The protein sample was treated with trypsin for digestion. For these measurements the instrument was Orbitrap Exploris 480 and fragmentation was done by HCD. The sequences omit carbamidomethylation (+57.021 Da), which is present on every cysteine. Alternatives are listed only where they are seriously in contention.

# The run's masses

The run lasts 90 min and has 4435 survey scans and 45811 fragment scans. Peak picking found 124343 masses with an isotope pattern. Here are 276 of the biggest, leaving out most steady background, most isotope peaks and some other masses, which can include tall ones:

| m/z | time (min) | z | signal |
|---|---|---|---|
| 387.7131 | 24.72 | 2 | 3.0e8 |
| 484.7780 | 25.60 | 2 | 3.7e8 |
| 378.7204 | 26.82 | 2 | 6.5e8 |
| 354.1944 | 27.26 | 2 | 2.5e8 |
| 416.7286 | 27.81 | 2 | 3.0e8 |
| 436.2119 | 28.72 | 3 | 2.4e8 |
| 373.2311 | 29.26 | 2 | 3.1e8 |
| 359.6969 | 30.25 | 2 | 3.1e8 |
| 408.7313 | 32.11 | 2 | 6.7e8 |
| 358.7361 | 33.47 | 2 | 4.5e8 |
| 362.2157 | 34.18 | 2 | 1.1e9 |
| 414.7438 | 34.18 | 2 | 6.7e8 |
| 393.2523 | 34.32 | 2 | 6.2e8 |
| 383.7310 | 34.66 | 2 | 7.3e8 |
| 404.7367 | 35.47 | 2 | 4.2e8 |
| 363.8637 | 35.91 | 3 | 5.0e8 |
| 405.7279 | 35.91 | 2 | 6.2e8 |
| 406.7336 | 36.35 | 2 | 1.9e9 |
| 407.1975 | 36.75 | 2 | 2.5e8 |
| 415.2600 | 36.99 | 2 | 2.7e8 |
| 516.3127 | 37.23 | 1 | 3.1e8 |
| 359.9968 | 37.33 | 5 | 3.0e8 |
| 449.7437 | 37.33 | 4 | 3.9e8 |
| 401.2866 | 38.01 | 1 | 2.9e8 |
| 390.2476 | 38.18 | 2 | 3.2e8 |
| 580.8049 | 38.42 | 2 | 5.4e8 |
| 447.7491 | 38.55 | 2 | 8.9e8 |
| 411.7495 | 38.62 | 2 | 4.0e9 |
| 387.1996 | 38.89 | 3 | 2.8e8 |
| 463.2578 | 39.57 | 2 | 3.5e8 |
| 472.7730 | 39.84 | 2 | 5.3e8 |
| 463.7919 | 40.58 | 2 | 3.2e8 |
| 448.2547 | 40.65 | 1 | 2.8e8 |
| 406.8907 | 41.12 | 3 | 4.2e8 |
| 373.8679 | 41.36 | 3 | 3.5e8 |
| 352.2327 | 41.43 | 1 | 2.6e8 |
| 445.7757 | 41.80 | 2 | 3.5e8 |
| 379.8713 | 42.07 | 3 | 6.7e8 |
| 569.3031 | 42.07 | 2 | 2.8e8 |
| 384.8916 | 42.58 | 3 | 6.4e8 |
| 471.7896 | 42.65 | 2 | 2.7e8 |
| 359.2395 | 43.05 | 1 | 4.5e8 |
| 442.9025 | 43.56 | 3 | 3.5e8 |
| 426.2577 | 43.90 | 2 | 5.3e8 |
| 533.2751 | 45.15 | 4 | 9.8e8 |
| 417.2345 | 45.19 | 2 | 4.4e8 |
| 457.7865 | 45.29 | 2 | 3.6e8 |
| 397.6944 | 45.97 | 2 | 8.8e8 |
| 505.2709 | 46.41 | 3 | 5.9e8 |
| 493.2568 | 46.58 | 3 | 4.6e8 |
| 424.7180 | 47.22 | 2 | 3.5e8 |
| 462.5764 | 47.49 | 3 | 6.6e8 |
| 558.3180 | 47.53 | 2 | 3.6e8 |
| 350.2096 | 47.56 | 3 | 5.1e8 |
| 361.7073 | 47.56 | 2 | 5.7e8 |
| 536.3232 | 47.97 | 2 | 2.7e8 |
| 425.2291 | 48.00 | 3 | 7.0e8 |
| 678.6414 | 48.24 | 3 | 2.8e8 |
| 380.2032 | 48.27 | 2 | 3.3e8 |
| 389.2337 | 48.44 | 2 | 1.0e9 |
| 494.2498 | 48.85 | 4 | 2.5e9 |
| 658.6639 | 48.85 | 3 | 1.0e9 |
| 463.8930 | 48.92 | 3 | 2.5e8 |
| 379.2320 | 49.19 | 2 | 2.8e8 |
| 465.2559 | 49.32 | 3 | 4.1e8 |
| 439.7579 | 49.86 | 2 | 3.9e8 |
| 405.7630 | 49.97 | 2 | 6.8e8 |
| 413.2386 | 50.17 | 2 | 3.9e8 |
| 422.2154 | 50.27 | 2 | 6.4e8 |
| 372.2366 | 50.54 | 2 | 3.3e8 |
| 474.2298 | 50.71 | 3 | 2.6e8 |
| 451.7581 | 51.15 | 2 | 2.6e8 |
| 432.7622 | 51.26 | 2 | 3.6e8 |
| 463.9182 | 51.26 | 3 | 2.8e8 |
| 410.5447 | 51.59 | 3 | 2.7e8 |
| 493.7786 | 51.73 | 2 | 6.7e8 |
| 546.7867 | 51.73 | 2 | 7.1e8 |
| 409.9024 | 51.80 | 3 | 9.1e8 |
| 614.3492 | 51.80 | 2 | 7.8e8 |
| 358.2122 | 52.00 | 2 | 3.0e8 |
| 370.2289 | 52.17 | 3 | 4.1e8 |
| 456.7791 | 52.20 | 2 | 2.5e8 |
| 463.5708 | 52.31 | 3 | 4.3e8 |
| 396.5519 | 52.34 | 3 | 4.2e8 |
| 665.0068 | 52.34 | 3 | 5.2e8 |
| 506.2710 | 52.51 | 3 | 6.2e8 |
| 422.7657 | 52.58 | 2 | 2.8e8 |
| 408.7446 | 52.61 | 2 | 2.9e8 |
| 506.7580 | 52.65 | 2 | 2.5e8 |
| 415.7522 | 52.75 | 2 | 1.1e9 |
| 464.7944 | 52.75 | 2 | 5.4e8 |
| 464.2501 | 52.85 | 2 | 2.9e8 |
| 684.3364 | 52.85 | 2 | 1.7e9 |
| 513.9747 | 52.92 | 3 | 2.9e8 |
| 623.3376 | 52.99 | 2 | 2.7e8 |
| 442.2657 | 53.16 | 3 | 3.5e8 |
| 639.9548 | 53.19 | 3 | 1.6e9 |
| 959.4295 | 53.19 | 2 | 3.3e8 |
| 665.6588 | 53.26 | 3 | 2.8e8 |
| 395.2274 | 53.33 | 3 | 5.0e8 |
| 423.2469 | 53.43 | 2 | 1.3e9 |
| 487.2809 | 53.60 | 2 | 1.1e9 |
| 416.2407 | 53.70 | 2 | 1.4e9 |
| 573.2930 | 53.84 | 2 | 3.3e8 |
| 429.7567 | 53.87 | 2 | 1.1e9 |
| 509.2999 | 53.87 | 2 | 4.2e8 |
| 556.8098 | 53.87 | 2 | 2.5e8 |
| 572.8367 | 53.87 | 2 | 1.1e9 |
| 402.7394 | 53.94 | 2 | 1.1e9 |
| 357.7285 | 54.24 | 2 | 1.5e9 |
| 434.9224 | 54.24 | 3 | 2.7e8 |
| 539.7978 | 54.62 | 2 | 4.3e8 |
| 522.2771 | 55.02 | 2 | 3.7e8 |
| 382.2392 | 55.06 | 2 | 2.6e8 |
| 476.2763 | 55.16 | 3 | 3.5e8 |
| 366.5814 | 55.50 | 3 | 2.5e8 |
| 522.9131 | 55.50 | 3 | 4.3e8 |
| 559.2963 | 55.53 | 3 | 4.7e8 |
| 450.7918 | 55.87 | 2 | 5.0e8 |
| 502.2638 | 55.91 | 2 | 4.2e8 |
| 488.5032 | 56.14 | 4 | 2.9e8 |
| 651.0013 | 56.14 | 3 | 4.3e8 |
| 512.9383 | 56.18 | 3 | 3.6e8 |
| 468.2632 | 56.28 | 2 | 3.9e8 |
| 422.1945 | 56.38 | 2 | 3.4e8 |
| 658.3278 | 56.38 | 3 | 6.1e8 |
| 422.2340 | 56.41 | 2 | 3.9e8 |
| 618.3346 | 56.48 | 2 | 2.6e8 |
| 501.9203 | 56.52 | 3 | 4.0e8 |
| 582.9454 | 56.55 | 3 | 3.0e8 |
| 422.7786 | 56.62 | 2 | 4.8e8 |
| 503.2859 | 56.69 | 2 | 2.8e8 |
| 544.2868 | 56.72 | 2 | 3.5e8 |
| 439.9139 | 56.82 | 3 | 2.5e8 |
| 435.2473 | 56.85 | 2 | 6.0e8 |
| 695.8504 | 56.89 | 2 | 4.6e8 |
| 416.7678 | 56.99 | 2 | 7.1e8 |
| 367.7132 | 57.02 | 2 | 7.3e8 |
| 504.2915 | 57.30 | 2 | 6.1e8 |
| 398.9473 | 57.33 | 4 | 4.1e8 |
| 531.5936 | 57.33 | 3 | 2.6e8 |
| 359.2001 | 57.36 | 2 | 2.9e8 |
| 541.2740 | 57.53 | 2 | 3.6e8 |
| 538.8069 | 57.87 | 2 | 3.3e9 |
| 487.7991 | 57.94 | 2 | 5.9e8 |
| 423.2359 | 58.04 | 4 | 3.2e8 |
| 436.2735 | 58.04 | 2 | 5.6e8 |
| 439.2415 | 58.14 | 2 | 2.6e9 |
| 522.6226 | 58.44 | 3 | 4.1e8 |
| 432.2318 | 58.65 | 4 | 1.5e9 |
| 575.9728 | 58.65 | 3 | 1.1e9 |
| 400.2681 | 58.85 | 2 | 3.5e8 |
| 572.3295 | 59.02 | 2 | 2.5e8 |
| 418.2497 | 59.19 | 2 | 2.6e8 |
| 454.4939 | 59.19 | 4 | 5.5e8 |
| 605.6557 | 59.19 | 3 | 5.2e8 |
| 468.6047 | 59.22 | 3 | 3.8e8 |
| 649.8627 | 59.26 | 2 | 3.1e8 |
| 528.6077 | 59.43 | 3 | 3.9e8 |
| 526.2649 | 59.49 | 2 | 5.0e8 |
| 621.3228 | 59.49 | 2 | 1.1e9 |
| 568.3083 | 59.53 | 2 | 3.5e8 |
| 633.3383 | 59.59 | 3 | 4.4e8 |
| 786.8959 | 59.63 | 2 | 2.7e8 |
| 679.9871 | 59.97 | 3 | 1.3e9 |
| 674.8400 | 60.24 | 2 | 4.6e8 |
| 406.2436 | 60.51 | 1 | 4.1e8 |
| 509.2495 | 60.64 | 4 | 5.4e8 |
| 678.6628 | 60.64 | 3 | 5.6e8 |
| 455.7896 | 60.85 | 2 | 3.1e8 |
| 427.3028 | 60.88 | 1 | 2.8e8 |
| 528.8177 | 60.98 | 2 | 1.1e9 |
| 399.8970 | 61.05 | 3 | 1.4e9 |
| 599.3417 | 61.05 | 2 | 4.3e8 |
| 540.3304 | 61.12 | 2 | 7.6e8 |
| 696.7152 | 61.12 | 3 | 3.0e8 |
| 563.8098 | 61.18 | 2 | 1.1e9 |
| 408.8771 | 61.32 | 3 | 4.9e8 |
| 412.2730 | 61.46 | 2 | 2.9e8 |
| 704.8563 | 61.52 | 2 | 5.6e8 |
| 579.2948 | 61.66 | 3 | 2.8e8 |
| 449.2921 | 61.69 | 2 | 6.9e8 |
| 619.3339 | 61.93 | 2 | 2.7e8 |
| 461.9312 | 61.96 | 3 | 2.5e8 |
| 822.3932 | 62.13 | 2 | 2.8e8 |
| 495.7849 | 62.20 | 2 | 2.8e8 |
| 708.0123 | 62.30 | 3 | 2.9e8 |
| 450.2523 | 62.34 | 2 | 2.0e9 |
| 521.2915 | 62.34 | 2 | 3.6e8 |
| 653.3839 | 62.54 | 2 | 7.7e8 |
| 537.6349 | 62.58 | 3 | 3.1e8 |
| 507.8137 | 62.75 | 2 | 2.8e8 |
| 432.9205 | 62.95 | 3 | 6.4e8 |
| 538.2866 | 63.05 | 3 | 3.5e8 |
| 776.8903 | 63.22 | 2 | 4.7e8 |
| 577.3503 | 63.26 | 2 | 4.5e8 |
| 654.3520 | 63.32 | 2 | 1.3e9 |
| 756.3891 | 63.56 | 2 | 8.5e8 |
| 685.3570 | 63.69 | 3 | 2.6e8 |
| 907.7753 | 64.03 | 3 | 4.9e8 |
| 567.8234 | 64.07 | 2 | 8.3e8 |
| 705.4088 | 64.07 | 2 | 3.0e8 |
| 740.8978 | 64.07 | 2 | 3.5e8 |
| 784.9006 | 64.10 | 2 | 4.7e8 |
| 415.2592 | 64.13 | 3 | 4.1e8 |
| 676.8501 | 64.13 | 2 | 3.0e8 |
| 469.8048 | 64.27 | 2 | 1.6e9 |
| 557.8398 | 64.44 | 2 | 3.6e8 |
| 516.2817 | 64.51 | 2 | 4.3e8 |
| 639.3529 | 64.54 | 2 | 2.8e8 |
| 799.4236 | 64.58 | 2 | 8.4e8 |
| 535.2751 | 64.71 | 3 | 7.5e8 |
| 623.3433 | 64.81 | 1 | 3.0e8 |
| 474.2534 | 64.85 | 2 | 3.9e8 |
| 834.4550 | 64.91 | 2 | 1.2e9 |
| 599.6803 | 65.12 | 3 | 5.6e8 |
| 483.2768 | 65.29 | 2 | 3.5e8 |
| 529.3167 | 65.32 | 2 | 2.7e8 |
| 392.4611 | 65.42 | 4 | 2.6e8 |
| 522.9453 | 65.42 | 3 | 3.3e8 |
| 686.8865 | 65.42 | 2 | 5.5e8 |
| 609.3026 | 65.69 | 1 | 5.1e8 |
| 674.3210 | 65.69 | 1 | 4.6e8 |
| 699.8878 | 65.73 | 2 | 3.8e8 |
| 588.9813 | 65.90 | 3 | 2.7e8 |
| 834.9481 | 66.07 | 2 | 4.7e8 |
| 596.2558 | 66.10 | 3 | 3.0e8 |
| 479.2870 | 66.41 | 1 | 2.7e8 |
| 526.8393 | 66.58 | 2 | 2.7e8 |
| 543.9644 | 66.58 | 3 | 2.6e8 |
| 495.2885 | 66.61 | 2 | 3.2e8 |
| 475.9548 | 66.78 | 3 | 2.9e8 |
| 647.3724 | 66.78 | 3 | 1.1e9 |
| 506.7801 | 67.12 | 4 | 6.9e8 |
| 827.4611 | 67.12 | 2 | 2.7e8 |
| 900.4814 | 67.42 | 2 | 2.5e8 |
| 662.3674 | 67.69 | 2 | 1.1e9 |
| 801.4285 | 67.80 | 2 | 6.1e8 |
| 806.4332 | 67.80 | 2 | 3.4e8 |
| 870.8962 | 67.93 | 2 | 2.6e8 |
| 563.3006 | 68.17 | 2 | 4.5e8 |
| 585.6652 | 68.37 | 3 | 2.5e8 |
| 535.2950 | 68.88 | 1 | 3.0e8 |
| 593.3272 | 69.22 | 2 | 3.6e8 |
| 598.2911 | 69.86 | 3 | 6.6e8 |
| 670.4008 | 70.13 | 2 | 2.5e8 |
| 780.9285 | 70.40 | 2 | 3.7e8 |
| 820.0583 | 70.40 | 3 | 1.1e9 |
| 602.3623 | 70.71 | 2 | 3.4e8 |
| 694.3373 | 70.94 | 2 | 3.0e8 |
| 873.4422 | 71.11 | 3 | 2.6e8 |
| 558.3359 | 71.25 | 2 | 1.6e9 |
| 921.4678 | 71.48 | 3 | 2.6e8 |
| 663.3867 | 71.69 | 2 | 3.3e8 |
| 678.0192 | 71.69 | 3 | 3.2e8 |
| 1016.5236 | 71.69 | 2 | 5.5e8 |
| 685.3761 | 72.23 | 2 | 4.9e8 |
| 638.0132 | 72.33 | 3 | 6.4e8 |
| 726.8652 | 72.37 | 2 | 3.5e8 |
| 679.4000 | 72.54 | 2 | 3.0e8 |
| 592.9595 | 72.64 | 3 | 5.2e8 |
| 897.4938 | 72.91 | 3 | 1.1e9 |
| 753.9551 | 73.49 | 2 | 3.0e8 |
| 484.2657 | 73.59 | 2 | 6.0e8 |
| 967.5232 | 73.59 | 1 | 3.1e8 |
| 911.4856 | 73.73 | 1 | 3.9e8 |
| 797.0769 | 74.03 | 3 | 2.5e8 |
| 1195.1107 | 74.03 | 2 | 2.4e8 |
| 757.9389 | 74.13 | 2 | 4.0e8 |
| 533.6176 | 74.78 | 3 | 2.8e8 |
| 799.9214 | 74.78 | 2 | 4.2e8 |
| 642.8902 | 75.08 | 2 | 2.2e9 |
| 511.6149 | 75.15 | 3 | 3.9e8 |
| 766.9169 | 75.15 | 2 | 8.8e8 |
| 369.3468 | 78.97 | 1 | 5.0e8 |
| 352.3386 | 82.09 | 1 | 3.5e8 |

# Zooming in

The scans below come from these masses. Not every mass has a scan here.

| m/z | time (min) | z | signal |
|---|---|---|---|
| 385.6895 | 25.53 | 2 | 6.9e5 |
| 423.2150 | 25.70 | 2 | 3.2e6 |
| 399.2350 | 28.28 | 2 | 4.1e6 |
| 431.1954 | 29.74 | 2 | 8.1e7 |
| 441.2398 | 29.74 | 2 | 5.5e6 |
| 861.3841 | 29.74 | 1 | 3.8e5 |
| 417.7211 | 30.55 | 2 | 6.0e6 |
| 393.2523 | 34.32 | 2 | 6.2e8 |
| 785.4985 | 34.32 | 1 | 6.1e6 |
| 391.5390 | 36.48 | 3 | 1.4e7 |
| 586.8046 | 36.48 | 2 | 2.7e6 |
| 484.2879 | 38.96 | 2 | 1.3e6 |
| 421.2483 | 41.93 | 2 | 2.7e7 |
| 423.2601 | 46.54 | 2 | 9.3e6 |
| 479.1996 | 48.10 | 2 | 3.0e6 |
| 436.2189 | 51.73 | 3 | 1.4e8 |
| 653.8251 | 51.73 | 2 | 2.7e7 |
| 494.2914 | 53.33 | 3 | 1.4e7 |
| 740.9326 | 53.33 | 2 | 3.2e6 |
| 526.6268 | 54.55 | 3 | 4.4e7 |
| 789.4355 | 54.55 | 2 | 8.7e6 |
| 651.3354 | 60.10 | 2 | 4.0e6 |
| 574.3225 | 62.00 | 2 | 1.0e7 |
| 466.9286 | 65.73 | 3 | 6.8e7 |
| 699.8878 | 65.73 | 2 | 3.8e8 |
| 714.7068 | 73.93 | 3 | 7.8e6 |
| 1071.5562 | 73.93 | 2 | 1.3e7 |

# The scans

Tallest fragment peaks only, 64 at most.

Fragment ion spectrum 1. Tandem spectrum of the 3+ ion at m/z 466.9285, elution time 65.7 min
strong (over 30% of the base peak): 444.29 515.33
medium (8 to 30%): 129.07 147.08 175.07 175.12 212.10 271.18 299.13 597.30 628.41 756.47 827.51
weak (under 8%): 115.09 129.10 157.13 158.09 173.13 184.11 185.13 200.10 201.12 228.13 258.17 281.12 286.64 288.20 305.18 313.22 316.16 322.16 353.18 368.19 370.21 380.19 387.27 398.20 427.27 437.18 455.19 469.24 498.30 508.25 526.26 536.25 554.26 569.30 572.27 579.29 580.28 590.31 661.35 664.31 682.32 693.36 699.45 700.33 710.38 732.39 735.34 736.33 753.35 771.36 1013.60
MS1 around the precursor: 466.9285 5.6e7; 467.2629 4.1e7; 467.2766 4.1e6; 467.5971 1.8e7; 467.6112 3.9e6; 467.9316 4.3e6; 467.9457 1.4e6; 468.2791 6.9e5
First choice: SSPNSVAGALAGVLR 99%
Matched peaks:
129.07 → internal-AG
147.08 → a2
157.13 → internal-AL-CO
158.09 → y1-NH3
175.07 → b2
175.12 → y1
184.11 → internal-PN-CO
185.13 → internal-AL
200.10 → internal-AGA
212.10 → internal-PN
228.13 → internal-VAG
258.17 → y5++
271.18 → y2-NH3
281.12 → internal-SPN-H2O
288.20 → y2
299.13 → internal-SPN
387.27 → y3
398.20 → internal-PNSV
427.27 → y4-NH3
444.29 → y4
455.19 → b5-H2O
469.24 → internal-PNSVA
498.30 → y5-NH3
515.33 → y5
526.26 → internal-PNSVAG
554.26 → b6-H2O
572.27 → b6
628.41 → y6
682.32 → b8-H2O
699.45 → y7
700.33 → b8
753.35 → b9-H2O
756.47 → y8
771.36 → b9
827.51 → y9
1013.60 → y11

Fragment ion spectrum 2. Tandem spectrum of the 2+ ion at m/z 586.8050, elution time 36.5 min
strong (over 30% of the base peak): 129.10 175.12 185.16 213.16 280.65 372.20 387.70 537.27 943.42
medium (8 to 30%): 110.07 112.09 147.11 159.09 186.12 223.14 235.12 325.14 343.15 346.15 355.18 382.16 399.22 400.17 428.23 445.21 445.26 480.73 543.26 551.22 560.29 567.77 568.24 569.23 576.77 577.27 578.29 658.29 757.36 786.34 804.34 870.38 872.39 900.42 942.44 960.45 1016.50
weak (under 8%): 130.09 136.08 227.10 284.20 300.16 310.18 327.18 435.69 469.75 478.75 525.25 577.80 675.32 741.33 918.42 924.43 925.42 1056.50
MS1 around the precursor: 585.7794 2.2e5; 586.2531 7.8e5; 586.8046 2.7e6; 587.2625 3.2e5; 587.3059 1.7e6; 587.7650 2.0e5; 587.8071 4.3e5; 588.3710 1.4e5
First choice: VIADVDDNRR 99%
Matched peaks:
112.09 → immonium R-NH3
175.12 → y1
185.16 → a2
213.16 → b2
284.20 → b3
300.16 → internal-IAD
387.70 → y6++
399.22 → b4
428.23 → y3-NH3
445.21 → y7++
445.26 → y3
480.73 → y8++
537.27 → y9++
543.26 → y4-NH3
560.29 → y4
577.80 → parent-H2O++
578.29 → parent-NH3++
658.29 → y5-NH3
675.32 → y5
757.36 → y6-NH3
872.39 → y7-NH3
942.44 → y8-H2O
943.42 → y8-NH3
960.45 → y8
1056.50 → y9-NH3

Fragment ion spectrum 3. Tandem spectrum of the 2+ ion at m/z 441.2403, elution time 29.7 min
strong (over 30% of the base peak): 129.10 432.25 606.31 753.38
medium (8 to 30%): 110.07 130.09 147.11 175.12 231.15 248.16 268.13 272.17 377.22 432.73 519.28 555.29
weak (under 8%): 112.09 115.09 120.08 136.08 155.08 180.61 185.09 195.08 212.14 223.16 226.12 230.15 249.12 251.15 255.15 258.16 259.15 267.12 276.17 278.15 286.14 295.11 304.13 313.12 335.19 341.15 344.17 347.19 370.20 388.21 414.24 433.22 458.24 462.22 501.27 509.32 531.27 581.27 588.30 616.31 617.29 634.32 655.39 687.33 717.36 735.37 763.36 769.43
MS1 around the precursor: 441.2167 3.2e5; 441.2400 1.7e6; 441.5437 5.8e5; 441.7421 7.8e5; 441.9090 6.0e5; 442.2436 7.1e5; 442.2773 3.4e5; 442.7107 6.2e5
First choice: no peptide assigned

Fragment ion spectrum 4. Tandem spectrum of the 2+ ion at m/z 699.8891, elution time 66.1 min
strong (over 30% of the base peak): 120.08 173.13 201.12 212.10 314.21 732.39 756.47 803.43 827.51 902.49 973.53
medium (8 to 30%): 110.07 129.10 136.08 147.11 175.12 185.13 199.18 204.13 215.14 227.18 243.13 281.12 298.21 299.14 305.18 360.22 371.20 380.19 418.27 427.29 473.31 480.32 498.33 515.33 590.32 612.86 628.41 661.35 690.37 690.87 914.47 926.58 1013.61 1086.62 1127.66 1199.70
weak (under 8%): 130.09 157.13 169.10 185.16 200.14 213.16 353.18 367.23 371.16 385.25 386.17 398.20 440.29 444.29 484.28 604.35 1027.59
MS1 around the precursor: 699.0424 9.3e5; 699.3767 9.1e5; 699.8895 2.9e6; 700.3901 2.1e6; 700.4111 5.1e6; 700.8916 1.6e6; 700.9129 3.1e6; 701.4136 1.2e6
The same neutral mass as scan 1, at another charge and at about the same time. Shared peaks include that scan's y1, y4, y5, y6, y8, y9 and y11.
First choice: SSPNSVAGALAGVLR 99%
Matched peaks:
175.12 → y1
281.12 → internal-SPN-H2O
299.14 → internal-SPN
386.17 → b4
398.20 → internal-PNSV
444.29 → y4
515.33 → y5
604.35 → y13-NH3++
612.86 → y13++
628.41 → y6
756.47 → y8
827.51 → y9
926.58 → y10
1013.61 → y11
1127.66 → y12

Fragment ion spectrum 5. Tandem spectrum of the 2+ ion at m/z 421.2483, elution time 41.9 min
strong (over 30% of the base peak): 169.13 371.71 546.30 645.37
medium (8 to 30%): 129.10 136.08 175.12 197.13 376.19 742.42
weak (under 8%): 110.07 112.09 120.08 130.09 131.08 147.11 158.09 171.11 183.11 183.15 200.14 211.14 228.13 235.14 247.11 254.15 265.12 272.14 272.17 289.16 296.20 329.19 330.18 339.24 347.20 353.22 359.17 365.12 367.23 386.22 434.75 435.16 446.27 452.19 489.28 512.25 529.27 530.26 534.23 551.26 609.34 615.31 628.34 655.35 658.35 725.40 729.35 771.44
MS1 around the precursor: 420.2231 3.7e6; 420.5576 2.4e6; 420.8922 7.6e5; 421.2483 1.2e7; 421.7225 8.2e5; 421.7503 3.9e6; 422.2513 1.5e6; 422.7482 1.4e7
First choice: VPVGISNR 99%
Matched peaks:
112.09 → immonium R-NH3
158.09 → y1-NH3
169.13 → a2
171.11 → internal-GI
175.12 → y1
197.13 → b2
254.15 → internal-PVG
272.14 → y2-NH3
289.16 → y2
296.20 → b3
353.22 → b4
359.17 → y3-NH3
367.23 → internal-PVGI
371.71 → y7++
376.19 → y3
489.28 → y4
529.27 → y5-NH3
546.30 → y5
628.34 → y6-NH3
645.37 → y6
725.40 → y7-NH3
742.42 → y7
Likely also present: QGHEVVYVTAR, 3+, precursor 420.22. Ions: y3 347.20, y4 446.27, b4 452.19, b5 551.26, y5 609.34

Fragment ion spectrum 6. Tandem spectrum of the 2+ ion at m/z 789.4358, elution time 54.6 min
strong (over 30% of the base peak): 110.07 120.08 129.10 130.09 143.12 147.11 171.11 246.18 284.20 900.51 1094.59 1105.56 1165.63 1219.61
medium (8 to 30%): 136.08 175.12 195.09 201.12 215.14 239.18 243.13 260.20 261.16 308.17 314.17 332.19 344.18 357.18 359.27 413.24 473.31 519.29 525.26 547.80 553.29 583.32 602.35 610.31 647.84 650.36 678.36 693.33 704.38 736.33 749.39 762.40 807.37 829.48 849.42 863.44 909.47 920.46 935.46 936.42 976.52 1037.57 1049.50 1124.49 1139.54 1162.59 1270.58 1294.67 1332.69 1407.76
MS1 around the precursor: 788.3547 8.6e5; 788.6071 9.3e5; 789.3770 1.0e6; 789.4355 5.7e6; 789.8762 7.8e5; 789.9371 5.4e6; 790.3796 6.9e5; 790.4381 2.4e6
First choice: AVLEAGHANIENIVK 99%
Matched peaks:
110.07 → immonium H
129.10 → y1-H2O
130.09 → y1-NH3
143.12 → a2
147.11 → y1
171.11 → b2
195.09 → internal-GH
215.14 → internal-LE-CO
243.13 → internal-LE
246.18 → y2
284.20 → b3
314.17 → internal-LEA
357.18 → internal-NIE
359.27 → y3
413.24 → b4
473.31 → y4
519.29 → y9++
547.80 → y10++
553.29 → b11++
583.32 → y11++
602.35 → y5
610.31 → b12++
647.84 → y12++
650.36 → a7
678.36 → b7
704.38 → y13++
749.39 → b8
829.48 → y7
863.44 → b9
900.51 → y8
976.52 → b10
1037.57 → y9
1094.59 → y10
1105.56 → b11
1165.63 → y11
1219.61 → b12
1294.67 → y12
1332.69 → b13
1407.76 → y13

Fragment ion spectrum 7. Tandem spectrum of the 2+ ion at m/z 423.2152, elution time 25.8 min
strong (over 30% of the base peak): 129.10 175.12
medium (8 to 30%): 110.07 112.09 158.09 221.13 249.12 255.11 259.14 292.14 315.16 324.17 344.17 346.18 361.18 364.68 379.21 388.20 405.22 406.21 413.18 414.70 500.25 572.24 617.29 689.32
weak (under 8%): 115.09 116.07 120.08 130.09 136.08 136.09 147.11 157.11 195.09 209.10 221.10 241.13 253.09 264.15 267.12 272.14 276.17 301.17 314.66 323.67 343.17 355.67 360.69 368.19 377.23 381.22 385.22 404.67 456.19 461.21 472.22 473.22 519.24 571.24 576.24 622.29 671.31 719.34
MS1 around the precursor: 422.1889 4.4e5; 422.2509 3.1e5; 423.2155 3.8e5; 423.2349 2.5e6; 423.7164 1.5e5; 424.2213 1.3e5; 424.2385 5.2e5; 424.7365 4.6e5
First choice: RLDDNGR 95%
Matched peaks:
112.09 → immonium R-NH3
157.11 → y1-H2O
158.09 → y1-NH3
175.12 → y1
346.18 → y3
368.19 → b3-NH3
385.22 → b3
414.70 → parent-NH3++
461.21 → y4
500.25 → b4
576.24 → y5
671.31 → b6
689.32 → y6

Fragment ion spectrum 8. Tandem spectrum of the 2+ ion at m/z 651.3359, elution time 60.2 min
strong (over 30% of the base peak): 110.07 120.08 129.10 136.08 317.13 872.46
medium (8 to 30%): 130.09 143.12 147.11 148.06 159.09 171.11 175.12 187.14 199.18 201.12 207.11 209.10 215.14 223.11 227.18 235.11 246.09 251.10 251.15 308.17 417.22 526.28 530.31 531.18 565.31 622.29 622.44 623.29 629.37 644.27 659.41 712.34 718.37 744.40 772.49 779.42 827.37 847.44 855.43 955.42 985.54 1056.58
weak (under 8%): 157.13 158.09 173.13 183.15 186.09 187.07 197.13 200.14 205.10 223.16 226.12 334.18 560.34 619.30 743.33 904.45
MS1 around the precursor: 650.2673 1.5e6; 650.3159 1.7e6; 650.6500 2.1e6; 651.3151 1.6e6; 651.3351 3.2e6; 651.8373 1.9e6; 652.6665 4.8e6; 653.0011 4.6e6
First choice: MNALQDVLNQR 99%
Matched peaks:
158.09 → y1-NH3
175.12 → y1
246.09 → b2
317.13 → b3
417.22 → y3
530.31 → y4
629.37 → y5
744.40 → y6
855.43 → y7-NH3
872.46 → y7
985.54 → y8
1056.58 → y9

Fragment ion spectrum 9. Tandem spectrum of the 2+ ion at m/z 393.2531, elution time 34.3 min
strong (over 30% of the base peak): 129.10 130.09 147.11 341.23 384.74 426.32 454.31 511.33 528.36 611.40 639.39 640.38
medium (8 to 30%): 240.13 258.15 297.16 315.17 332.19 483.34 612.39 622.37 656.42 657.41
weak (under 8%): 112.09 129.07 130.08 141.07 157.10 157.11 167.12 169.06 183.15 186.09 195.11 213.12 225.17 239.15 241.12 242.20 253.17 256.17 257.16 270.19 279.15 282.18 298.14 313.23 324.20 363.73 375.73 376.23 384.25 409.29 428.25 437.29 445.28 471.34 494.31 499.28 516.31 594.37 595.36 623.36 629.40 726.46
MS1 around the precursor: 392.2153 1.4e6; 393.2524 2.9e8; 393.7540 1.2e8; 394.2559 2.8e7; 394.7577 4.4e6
First choice: RLAIGQK 99%
Matched peaks:
112.09 → immonium R-NH3
129.10 → y1-H2O
130.09 → y1-NH3
147.11 → y1
186.09 → internal-GQ
242.20 → a2
253.17 → b2-NH3
256.17 → b5++
257.16 → y2-H2O
258.15 → y2-NH3
270.19 → b2
313.23 → a3
315.17 → y3-NH3
324.20 → b3-NH3
332.19 → y3
341.23 → b3
384.25 → parent-H2O++
384.74 → parent-NH3++
426.32 → a4
428.25 → y4-NH3
437.29 → b4-NH3
445.28 → y4
454.31 → b4
483.34 → a5
494.31 → b5-NH3
499.28 → y5-NH3
511.33 → b5
516.31 → y5
611.40 → a6
622.37 → b6-NH3
629.40 → y6
639.39 → b6

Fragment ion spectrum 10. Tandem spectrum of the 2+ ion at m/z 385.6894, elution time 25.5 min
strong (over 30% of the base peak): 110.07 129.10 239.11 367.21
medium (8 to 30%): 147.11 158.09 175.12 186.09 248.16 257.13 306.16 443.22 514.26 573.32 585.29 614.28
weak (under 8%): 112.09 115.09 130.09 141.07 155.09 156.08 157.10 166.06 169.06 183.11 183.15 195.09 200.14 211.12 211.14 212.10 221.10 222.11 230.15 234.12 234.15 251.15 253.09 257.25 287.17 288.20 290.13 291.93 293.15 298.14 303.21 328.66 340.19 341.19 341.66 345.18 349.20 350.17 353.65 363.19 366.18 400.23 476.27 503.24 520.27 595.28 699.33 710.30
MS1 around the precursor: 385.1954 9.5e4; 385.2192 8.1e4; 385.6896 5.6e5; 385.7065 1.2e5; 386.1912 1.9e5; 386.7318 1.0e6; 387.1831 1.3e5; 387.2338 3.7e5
First choice: ANAAHMR 99%
Matched peaks:
110.07 → immonium H
112.09 → immonium R-NH3
158.09 → a2
169.06 → b2-NH3
175.12 → y1
186.09 → b2
239.11 → b3-H2O
257.13 → b3
293.15 → y5++
306.16 → y2
341.66 → y6-NH3++
350.17 → y6++
443.22 → y3
514.26 → y4
585.29 → y5
699.33 → y6

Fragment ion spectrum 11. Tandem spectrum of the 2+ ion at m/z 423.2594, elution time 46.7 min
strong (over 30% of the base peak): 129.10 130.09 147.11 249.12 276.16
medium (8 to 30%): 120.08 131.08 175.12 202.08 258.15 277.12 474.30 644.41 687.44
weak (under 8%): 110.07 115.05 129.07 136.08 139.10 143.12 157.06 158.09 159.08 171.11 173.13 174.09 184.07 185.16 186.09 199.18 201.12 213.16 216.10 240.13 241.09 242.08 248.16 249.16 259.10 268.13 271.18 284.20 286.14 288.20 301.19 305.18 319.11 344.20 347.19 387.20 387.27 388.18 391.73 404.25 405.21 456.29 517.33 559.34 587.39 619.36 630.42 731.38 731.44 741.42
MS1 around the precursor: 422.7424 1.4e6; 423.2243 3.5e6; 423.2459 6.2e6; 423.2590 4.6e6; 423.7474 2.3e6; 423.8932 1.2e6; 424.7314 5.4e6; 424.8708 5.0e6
First choice: SAGLIVGTK 99%
Matched peaks:
129.10 → y1-H2O
130.09 → y1-NH3
131.08 → a2
147.11 → y1
159.08 → b2
216.10 → b3
240.13 → internal-VGT-H2O
248.16 → y2
258.15 → internal-VGT
284.20 → internal-GLI
305.18 → y3
404.25 → y4
517.33 → y5
630.42 → y6
687.44 → y7

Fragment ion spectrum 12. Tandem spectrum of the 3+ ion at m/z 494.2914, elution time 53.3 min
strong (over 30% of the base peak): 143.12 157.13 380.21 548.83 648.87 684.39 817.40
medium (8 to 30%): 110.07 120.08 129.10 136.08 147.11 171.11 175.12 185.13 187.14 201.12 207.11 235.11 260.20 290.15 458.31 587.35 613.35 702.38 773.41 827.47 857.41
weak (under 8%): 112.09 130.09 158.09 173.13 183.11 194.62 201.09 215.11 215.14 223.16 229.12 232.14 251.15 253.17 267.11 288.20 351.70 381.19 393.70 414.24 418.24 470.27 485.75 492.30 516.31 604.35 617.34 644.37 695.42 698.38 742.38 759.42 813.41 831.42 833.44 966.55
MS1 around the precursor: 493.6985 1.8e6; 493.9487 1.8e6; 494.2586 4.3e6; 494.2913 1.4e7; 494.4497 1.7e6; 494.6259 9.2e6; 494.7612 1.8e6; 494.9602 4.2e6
First choice: LAAELRPIAQSVGR 99%
Matched peaks:
112.09 → immonium R-NH3
157.13 → a2
158.09 → y1-NH3
175.12 → y1
185.13 → b2
201.09 → internal-AE
215.11 → y2-NH3
232.14 → y2
414.24 → y8++
418.24 → y4
470.27 → internal-AELR
492.30 → y9++
548.83 → y10++
604.35 → y11-H2O++
613.35 → y11++
617.34 → y6
648.87 → y12++
684.39 → y13++
827.47 → y8
966.55 → y9-NH3

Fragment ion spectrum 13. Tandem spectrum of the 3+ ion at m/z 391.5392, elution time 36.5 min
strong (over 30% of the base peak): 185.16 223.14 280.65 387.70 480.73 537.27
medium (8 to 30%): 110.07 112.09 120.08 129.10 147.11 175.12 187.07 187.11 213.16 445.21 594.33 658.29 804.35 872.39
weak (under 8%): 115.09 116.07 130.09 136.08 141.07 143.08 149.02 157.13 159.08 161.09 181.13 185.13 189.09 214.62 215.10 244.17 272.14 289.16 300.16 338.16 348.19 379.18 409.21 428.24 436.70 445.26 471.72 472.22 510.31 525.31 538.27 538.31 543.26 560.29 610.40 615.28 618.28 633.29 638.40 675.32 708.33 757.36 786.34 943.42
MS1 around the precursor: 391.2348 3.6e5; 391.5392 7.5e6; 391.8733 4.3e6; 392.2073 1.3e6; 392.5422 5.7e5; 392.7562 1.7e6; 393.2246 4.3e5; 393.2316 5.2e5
Same neutral mass as scan 2, in a different charge state and at about the same time. Shared peaks include that scan's y1, y3, y4, y5, y6++, y7++, y8++ and y9++.
First choice: VIADVDDNRR 99%
Matched peaks:
112.09 → immonium R-NH3
157.13 → internal-IA-CO
159.08 → internal-AD-CO
175.12 → y1
185.13 → internal-IA
185.16 → a2
187.07 → internal-AD
187.11 → internal-DV-CO
213.16 → b2
214.62 → y3-NH3++
215.10 → internal-DV
223.14 → y3++
272.14 → y4-NH3++
280.65 → y4++
300.16 → internal-IAD
338.16 → y5++
379.18 → y6-NH3++
387.70 → y6++
428.24 → y3-NH3
436.70 → y7-NH3++
445.21 → y7++
445.26 → y3
471.72 → y8-H2O++
472.22 → y8-NH3++
480.73 → y8++
537.27 → y9++
543.26 → y4-NH3
560.29 → y4
658.29 → y5-NH3
675.32 → y5
757.36 → y6-NH3
872.39 → y7-NH3
943.42 → y8-NH3

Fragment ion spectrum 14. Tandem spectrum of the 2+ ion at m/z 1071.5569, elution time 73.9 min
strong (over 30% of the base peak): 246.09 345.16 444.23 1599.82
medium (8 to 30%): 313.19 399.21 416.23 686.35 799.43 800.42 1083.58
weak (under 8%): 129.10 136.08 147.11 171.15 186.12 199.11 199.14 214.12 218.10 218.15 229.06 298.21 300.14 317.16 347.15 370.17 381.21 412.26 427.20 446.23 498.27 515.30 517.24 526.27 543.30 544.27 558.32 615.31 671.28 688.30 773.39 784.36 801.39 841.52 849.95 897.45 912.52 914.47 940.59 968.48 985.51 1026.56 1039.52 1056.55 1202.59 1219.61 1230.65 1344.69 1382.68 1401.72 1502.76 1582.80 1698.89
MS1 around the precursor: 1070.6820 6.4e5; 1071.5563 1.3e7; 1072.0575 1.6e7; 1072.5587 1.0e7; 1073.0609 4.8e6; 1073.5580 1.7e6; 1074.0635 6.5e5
First choice: MNVVVPTGNFGNILAAYYAK 99%
Matched peaks:
129.10 → y1-H2O
136.08 → immonium Y
147.11 → y1
171.15 → internal-VV-CO
186.12 → internal-NV-CO
199.11 → internal-PT
199.14 → internal-VV
214.12 → internal-NV
218.10 → a2
218.15 → y2
229.06 → b2-NH3
246.09 → b2
298.21 → internal-VVV
313.19 → internal-NVV
317.16 → a3
345.16 → b3
370.17 → internal-PTGN
381.21 → y3
412.26 → internal-NVVV
416.23 → a4
427.20 → b4-NH3
444.23 → b4
515.30 → a5
517.24 → internal-PTGNF
526.27 → b5-NH3
543.30 → b5
544.27 → y4
615.31 → y5
686.35 → y6
799.43 → y7
800.42 → y15++
849.95 → y16++
912.52 → y8
1026.56 → y9
1083.58 → y10
1230.65 → y11
1344.69 → y12
1401.72 → y13
1502.76 → y14
1582.80 → y15-NH3
1599.82 → y15
1698.89 → y16

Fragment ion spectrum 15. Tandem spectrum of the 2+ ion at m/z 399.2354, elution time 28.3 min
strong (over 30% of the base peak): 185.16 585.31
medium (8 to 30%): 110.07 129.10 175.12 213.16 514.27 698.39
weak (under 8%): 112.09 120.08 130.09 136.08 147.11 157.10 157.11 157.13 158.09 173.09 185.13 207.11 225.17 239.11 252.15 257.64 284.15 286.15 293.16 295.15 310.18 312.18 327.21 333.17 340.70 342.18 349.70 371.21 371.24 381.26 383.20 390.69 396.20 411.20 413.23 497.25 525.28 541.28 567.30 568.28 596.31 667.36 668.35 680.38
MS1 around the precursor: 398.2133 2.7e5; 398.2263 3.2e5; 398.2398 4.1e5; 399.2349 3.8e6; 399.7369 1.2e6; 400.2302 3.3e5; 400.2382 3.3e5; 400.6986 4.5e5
First choice: VIATTHR 99%
Matched peaks:
110.07 → immonium H
112.09 → immonium R-NH3
157.11 → y1-H2O
157.13 → internal-IA-CO
158.09 → y1-NH3
173.09 → internal-AT
175.12 → y1
185.13 → internal-IA
185.16 → a2
213.16 → b2
239.11 → internal-TH
257.64 → y4++
284.15 → y5-H2O++
293.16 → y5++
295.15 → y2-NH3
312.18 → y2
340.70 → y6-H2O++
349.70 → y6++
396.20 → y3-NH3
411.20 → internal-ATTH
413.23 → y3
497.25 → y4-NH3
514.27 → y4
567.30 → y5-H2O
568.28 → y5-NH3
585.31 → y5
680.38 → y6-H2O
698.39 → y6

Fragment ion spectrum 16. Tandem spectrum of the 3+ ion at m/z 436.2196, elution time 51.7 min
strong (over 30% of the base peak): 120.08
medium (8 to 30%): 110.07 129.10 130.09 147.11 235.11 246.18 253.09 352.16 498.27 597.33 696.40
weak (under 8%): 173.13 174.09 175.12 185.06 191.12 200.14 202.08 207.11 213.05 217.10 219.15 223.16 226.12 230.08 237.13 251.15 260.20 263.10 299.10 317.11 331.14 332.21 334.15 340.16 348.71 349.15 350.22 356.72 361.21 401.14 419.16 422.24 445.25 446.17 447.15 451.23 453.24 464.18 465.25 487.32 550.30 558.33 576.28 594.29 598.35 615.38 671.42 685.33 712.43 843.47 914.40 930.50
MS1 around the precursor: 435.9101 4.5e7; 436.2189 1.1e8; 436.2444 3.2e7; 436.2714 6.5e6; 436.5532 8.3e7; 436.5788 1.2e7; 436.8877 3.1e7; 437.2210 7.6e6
First choice: FDNSFVVHDVK 99%
Matched peaks:
110.07 → immonium H
120.08 → immonium F
129.10 → y1-H2O
130.09 → y1-NH3
147.11 → y1
174.09 → internal-NS-CO
202.08 → internal-NS
230.08 → internal-DN
235.11 → a2
237.13 → internal-VH
246.18 → y2
253.09 → internal-HD
263.10 → b2
299.10 → internal-DNS-H2O
317.11 → internal-DNS
348.71 → y6++
349.15 → a3
352.16 → internal-VHD
361.21 → y3
422.24 → y7++
446.17 → b4-H2O
447.15 → b4-NH3
451.23 → internal-VVHD
464.18 → b4
498.27 → y4
597.33 → y5
696.40 → y6
843.47 → y7
930.50 → y8

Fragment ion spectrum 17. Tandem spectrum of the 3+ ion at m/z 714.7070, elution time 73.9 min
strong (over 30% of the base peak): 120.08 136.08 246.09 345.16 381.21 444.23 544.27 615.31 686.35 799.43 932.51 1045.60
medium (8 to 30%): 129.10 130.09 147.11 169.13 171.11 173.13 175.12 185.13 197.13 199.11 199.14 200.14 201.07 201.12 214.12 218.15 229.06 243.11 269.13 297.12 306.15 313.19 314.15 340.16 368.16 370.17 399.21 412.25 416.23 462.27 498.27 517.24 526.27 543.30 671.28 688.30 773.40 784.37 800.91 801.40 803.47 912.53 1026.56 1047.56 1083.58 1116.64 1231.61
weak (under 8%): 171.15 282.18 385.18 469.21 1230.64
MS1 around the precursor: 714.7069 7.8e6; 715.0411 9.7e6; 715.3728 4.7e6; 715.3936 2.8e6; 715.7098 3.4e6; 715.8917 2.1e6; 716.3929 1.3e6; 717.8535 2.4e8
The same neutral mass as scan 14, in a different charge state and at about the same time. Shared peaks include scan 14's y3, y4, y5, y6, y7, y9, y10 and y11.
First choice: MNVVVPTGNFGNILAAYYAK 99%
Matched peaks:
120.08 → immonium F
129.10 → y1-H2O
130.09 → y1-NH3
136.08 → immonium Y
147.11 → y1
169.13 → internal-VP-CO
171.11 → internal-PT-CO
171.15 → internal-VV-CO
185.13 → internal-LA
197.13 → internal-VP
199.11 → internal-PT
199.14 → internal-VV
200.14 → y2-H2O
201.12 → y2-NH3
214.12 → internal-NV
218.15 → y2
229.06 → b2-NH3
246.09 → b2
306.15 → internal-AAY
313.19 → internal-NVV
345.16 → b3
370.17 → internal-PTGN
381.21 → y3
412.25 → internal-NVVV
416.23 → a4
444.23 → b4
469.21 → internal-AAYY
517.24 → internal-PTGNF
526.27 → b5-NH3
543.30 → b5
544.27 → y4
615.31 → y5
686.35 → y6
799.43 → y7
1026.56 → y9
1083.58 → y10
1230.64 → y11

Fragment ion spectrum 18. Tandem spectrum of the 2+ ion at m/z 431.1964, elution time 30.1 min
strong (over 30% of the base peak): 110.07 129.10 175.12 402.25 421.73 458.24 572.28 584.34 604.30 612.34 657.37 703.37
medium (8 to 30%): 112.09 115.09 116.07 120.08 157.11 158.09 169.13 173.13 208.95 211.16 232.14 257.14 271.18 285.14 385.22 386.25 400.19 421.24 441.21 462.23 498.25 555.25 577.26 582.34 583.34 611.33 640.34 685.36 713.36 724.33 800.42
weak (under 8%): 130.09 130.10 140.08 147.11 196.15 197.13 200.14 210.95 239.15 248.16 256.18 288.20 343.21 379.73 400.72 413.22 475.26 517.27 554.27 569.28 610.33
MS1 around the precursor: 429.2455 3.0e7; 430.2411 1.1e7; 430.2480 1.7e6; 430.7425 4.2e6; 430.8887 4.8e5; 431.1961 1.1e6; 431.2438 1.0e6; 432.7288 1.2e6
First choice: HFDTEGR 95%
Matched peaks:
110.07 → immonium H
112.09 → immonium R-NH3
120.08 → immonium F
157.11 → y1-H2O
158.09 → y1-NH3
175.12 → y1
232.14 → y2
257.14 → a2
285.14 → b2
462.23 → y4
577.26 → y5
724.33 → y6

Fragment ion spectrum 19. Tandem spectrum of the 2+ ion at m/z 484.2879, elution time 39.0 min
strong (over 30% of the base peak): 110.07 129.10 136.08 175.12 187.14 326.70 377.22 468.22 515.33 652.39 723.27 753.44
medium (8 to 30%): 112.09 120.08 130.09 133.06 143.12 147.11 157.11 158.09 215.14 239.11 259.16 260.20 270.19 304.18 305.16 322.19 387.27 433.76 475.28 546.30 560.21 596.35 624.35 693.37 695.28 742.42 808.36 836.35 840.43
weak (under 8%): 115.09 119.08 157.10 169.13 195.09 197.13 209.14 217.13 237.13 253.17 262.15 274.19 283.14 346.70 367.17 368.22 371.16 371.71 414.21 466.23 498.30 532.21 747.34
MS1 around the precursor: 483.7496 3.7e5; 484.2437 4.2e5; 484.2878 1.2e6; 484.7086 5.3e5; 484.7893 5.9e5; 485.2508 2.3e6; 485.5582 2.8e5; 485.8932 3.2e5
First choice: TLTHQLVR 99%
Matched peaks:
110.07 → immonium H
112.09 → immonium R-NH3
157.11 → y1-H2O
158.09 → y1-NH3
175.12 → y1
187.14 → a2
197.13 → b2-H2O
215.14 → b2
239.11 → internal-TH
274.19 → y2
326.70 → y5++
367.17 → internal-THQ
368.22 → y6-H2O++
377.22 → y6++
387.27 → y3
433.76 → y7++
475.28 → parent-H2O++
498.30 → y4-NH3
515.33 → y4
652.39 → y5
753.44 → y6

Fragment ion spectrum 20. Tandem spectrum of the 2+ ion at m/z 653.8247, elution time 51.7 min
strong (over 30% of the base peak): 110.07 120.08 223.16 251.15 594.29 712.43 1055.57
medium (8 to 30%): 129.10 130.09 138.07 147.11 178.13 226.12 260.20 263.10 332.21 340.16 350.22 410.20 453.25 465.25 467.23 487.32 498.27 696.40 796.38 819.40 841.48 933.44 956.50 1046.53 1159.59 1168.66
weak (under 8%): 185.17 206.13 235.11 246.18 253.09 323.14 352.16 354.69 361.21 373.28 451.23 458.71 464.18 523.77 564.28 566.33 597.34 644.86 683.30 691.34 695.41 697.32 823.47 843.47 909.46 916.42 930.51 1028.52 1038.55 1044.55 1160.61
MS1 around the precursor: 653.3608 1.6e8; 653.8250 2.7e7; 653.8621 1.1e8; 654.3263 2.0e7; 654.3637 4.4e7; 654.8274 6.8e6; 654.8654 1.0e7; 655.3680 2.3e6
The same neutral mass as scan 16, in a different charge state and at about the same time. The peaks in common include scan 16's y1, y2, y3, y4, y5, y6, y7 and y8.
First choice: FDNSFVVHDVK 99%
Matched peaks:
110.07 → immonium H
120.08 → immonium F
129.10 → y1-H2O
130.09 → y1-NH3
147.11 → y1
235.11 → a2
246.18 → y2
263.10 → b2
352.16 → internal-VHD
361.21 → y3
451.23 → internal-VVHD
464.18 → b4
498.27 → y4
597.34 → y5
696.40 → y6
843.47 → y7
930.51 → y8
1044.55 → y9

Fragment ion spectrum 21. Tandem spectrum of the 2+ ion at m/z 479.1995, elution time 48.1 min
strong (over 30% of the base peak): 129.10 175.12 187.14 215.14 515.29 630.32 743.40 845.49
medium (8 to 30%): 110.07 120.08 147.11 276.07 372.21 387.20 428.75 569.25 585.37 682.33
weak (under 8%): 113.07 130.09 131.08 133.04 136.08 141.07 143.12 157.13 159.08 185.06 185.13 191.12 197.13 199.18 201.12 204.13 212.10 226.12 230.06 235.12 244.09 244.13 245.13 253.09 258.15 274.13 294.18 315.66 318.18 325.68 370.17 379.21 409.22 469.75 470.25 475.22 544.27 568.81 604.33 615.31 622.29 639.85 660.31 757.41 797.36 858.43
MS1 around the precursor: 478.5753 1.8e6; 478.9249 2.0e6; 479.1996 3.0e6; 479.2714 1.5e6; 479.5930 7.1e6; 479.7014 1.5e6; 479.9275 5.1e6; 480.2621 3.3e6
First choice: CDLCFSR 90%
Matched peaks:
120.08 → immonium F
133.04 → a1
175.12 → y1
276.07 → b2
409.22 → y3
569.25 → y4
682.33 → y5
797.36 → y6

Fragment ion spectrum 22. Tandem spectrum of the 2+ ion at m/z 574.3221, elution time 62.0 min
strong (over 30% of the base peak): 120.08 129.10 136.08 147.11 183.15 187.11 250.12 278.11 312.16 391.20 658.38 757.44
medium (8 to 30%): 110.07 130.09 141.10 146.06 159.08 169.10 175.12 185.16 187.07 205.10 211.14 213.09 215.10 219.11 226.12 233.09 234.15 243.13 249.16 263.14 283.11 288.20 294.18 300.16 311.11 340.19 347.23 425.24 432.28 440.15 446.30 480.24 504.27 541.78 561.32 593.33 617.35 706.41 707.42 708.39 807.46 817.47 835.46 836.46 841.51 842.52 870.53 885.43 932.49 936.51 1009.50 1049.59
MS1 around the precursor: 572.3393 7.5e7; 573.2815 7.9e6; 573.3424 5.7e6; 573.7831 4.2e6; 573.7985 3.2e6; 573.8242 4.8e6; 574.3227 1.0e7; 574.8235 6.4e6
First choice: NYLVPDVLSK 99%
Matched peaks:
129.10 → y1-H2O
130.09 → y1-NH3
136.08 → immonium Y
147.11 → y1
234.15 → y2
250.12 → a2
278.11 → b2
312.16 → internal-VPD
347.23 → y3
391.20 → b3
425.24 → internal-LVPD
446.30 → y4
561.32 → y5
658.38 → y6
757.44 → y7
870.53 → y8

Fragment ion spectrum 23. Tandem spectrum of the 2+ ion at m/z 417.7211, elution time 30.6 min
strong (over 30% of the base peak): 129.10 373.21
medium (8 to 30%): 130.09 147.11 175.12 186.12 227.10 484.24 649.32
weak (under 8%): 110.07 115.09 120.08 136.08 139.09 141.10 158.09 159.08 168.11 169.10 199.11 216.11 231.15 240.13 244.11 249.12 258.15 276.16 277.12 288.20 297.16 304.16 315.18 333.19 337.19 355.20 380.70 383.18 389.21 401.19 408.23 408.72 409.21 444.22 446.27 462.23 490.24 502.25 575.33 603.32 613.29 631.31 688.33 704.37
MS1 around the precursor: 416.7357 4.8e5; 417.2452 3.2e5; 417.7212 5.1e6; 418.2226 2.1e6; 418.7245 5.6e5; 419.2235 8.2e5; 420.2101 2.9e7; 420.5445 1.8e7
First choice: GKFEPEK 99%
Matched peaks:
120.08 → immonium F
129.10 → y1-H2O
130.09 → y1-NH3
147.11 → y1
168.11 → b2-H2O
169.10 → b2-NH3
186.12 → b2
199.11 → internal-EP-CO
227.10 → internal-EP
249.12 → internal-FE-CO
258.15 → y2-H2O
276.16 → y2
277.12 → internal-FE
315.18 → b3-H2O
333.19 → b3
355.20 → y3-H2O
373.21 → y3
380.70 → y6-NH3++
389.21 → y6++
409.21 → parent-NH3++
444.22 → b4-H2O
462.23 → b4
484.24 → y4-H2O
502.25 → y4
631.31 → y5-H2O
649.32 → y5
688.33 → b6

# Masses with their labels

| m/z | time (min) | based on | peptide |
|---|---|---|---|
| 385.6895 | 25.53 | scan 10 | ANAAHMR |
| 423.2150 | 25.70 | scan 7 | RLDDNGR |
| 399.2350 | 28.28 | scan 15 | VIATTHR |
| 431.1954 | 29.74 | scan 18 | HFDTEGR |
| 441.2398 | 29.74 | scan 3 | not assigned |
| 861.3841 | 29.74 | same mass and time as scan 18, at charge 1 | HFDTEGR |
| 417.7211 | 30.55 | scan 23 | GKFEPEK |
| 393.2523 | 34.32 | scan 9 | RLAIGQK |
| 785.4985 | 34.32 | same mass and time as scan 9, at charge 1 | RLAIGQK |
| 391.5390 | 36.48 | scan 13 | VIADVDDNRR |
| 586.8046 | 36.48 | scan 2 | VIADVDDNRR |
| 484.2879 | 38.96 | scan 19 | TLTHQLVR |
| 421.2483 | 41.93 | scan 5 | VPVGISNR |
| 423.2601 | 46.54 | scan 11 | SAGLIVGTK |
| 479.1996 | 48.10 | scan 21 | CDLCFSR |
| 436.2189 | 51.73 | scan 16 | FDNSFVVHDVK |
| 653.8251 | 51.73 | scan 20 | FDNSFVVHDVK |
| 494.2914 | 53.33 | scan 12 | LAAELRPIAQSVGR |
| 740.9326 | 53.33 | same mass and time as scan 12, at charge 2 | LAAELRPIAQSVGR |
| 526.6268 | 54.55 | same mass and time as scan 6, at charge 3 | AVLEAGHANIENIVK |
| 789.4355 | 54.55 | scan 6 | AVLEAGHANIENIVK |
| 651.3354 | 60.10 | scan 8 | MNALQDVLNQR |
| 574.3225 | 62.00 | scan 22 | NYLVPDVLSK |
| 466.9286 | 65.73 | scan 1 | SSPNSVAGALAGVLR |
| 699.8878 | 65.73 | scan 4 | SSPNSVAGALAGVLR |
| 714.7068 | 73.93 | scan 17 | MNVVVPTGNFGNILAAYYAK |
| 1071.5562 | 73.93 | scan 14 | MNVVVPTGNFGNILAAYYAK |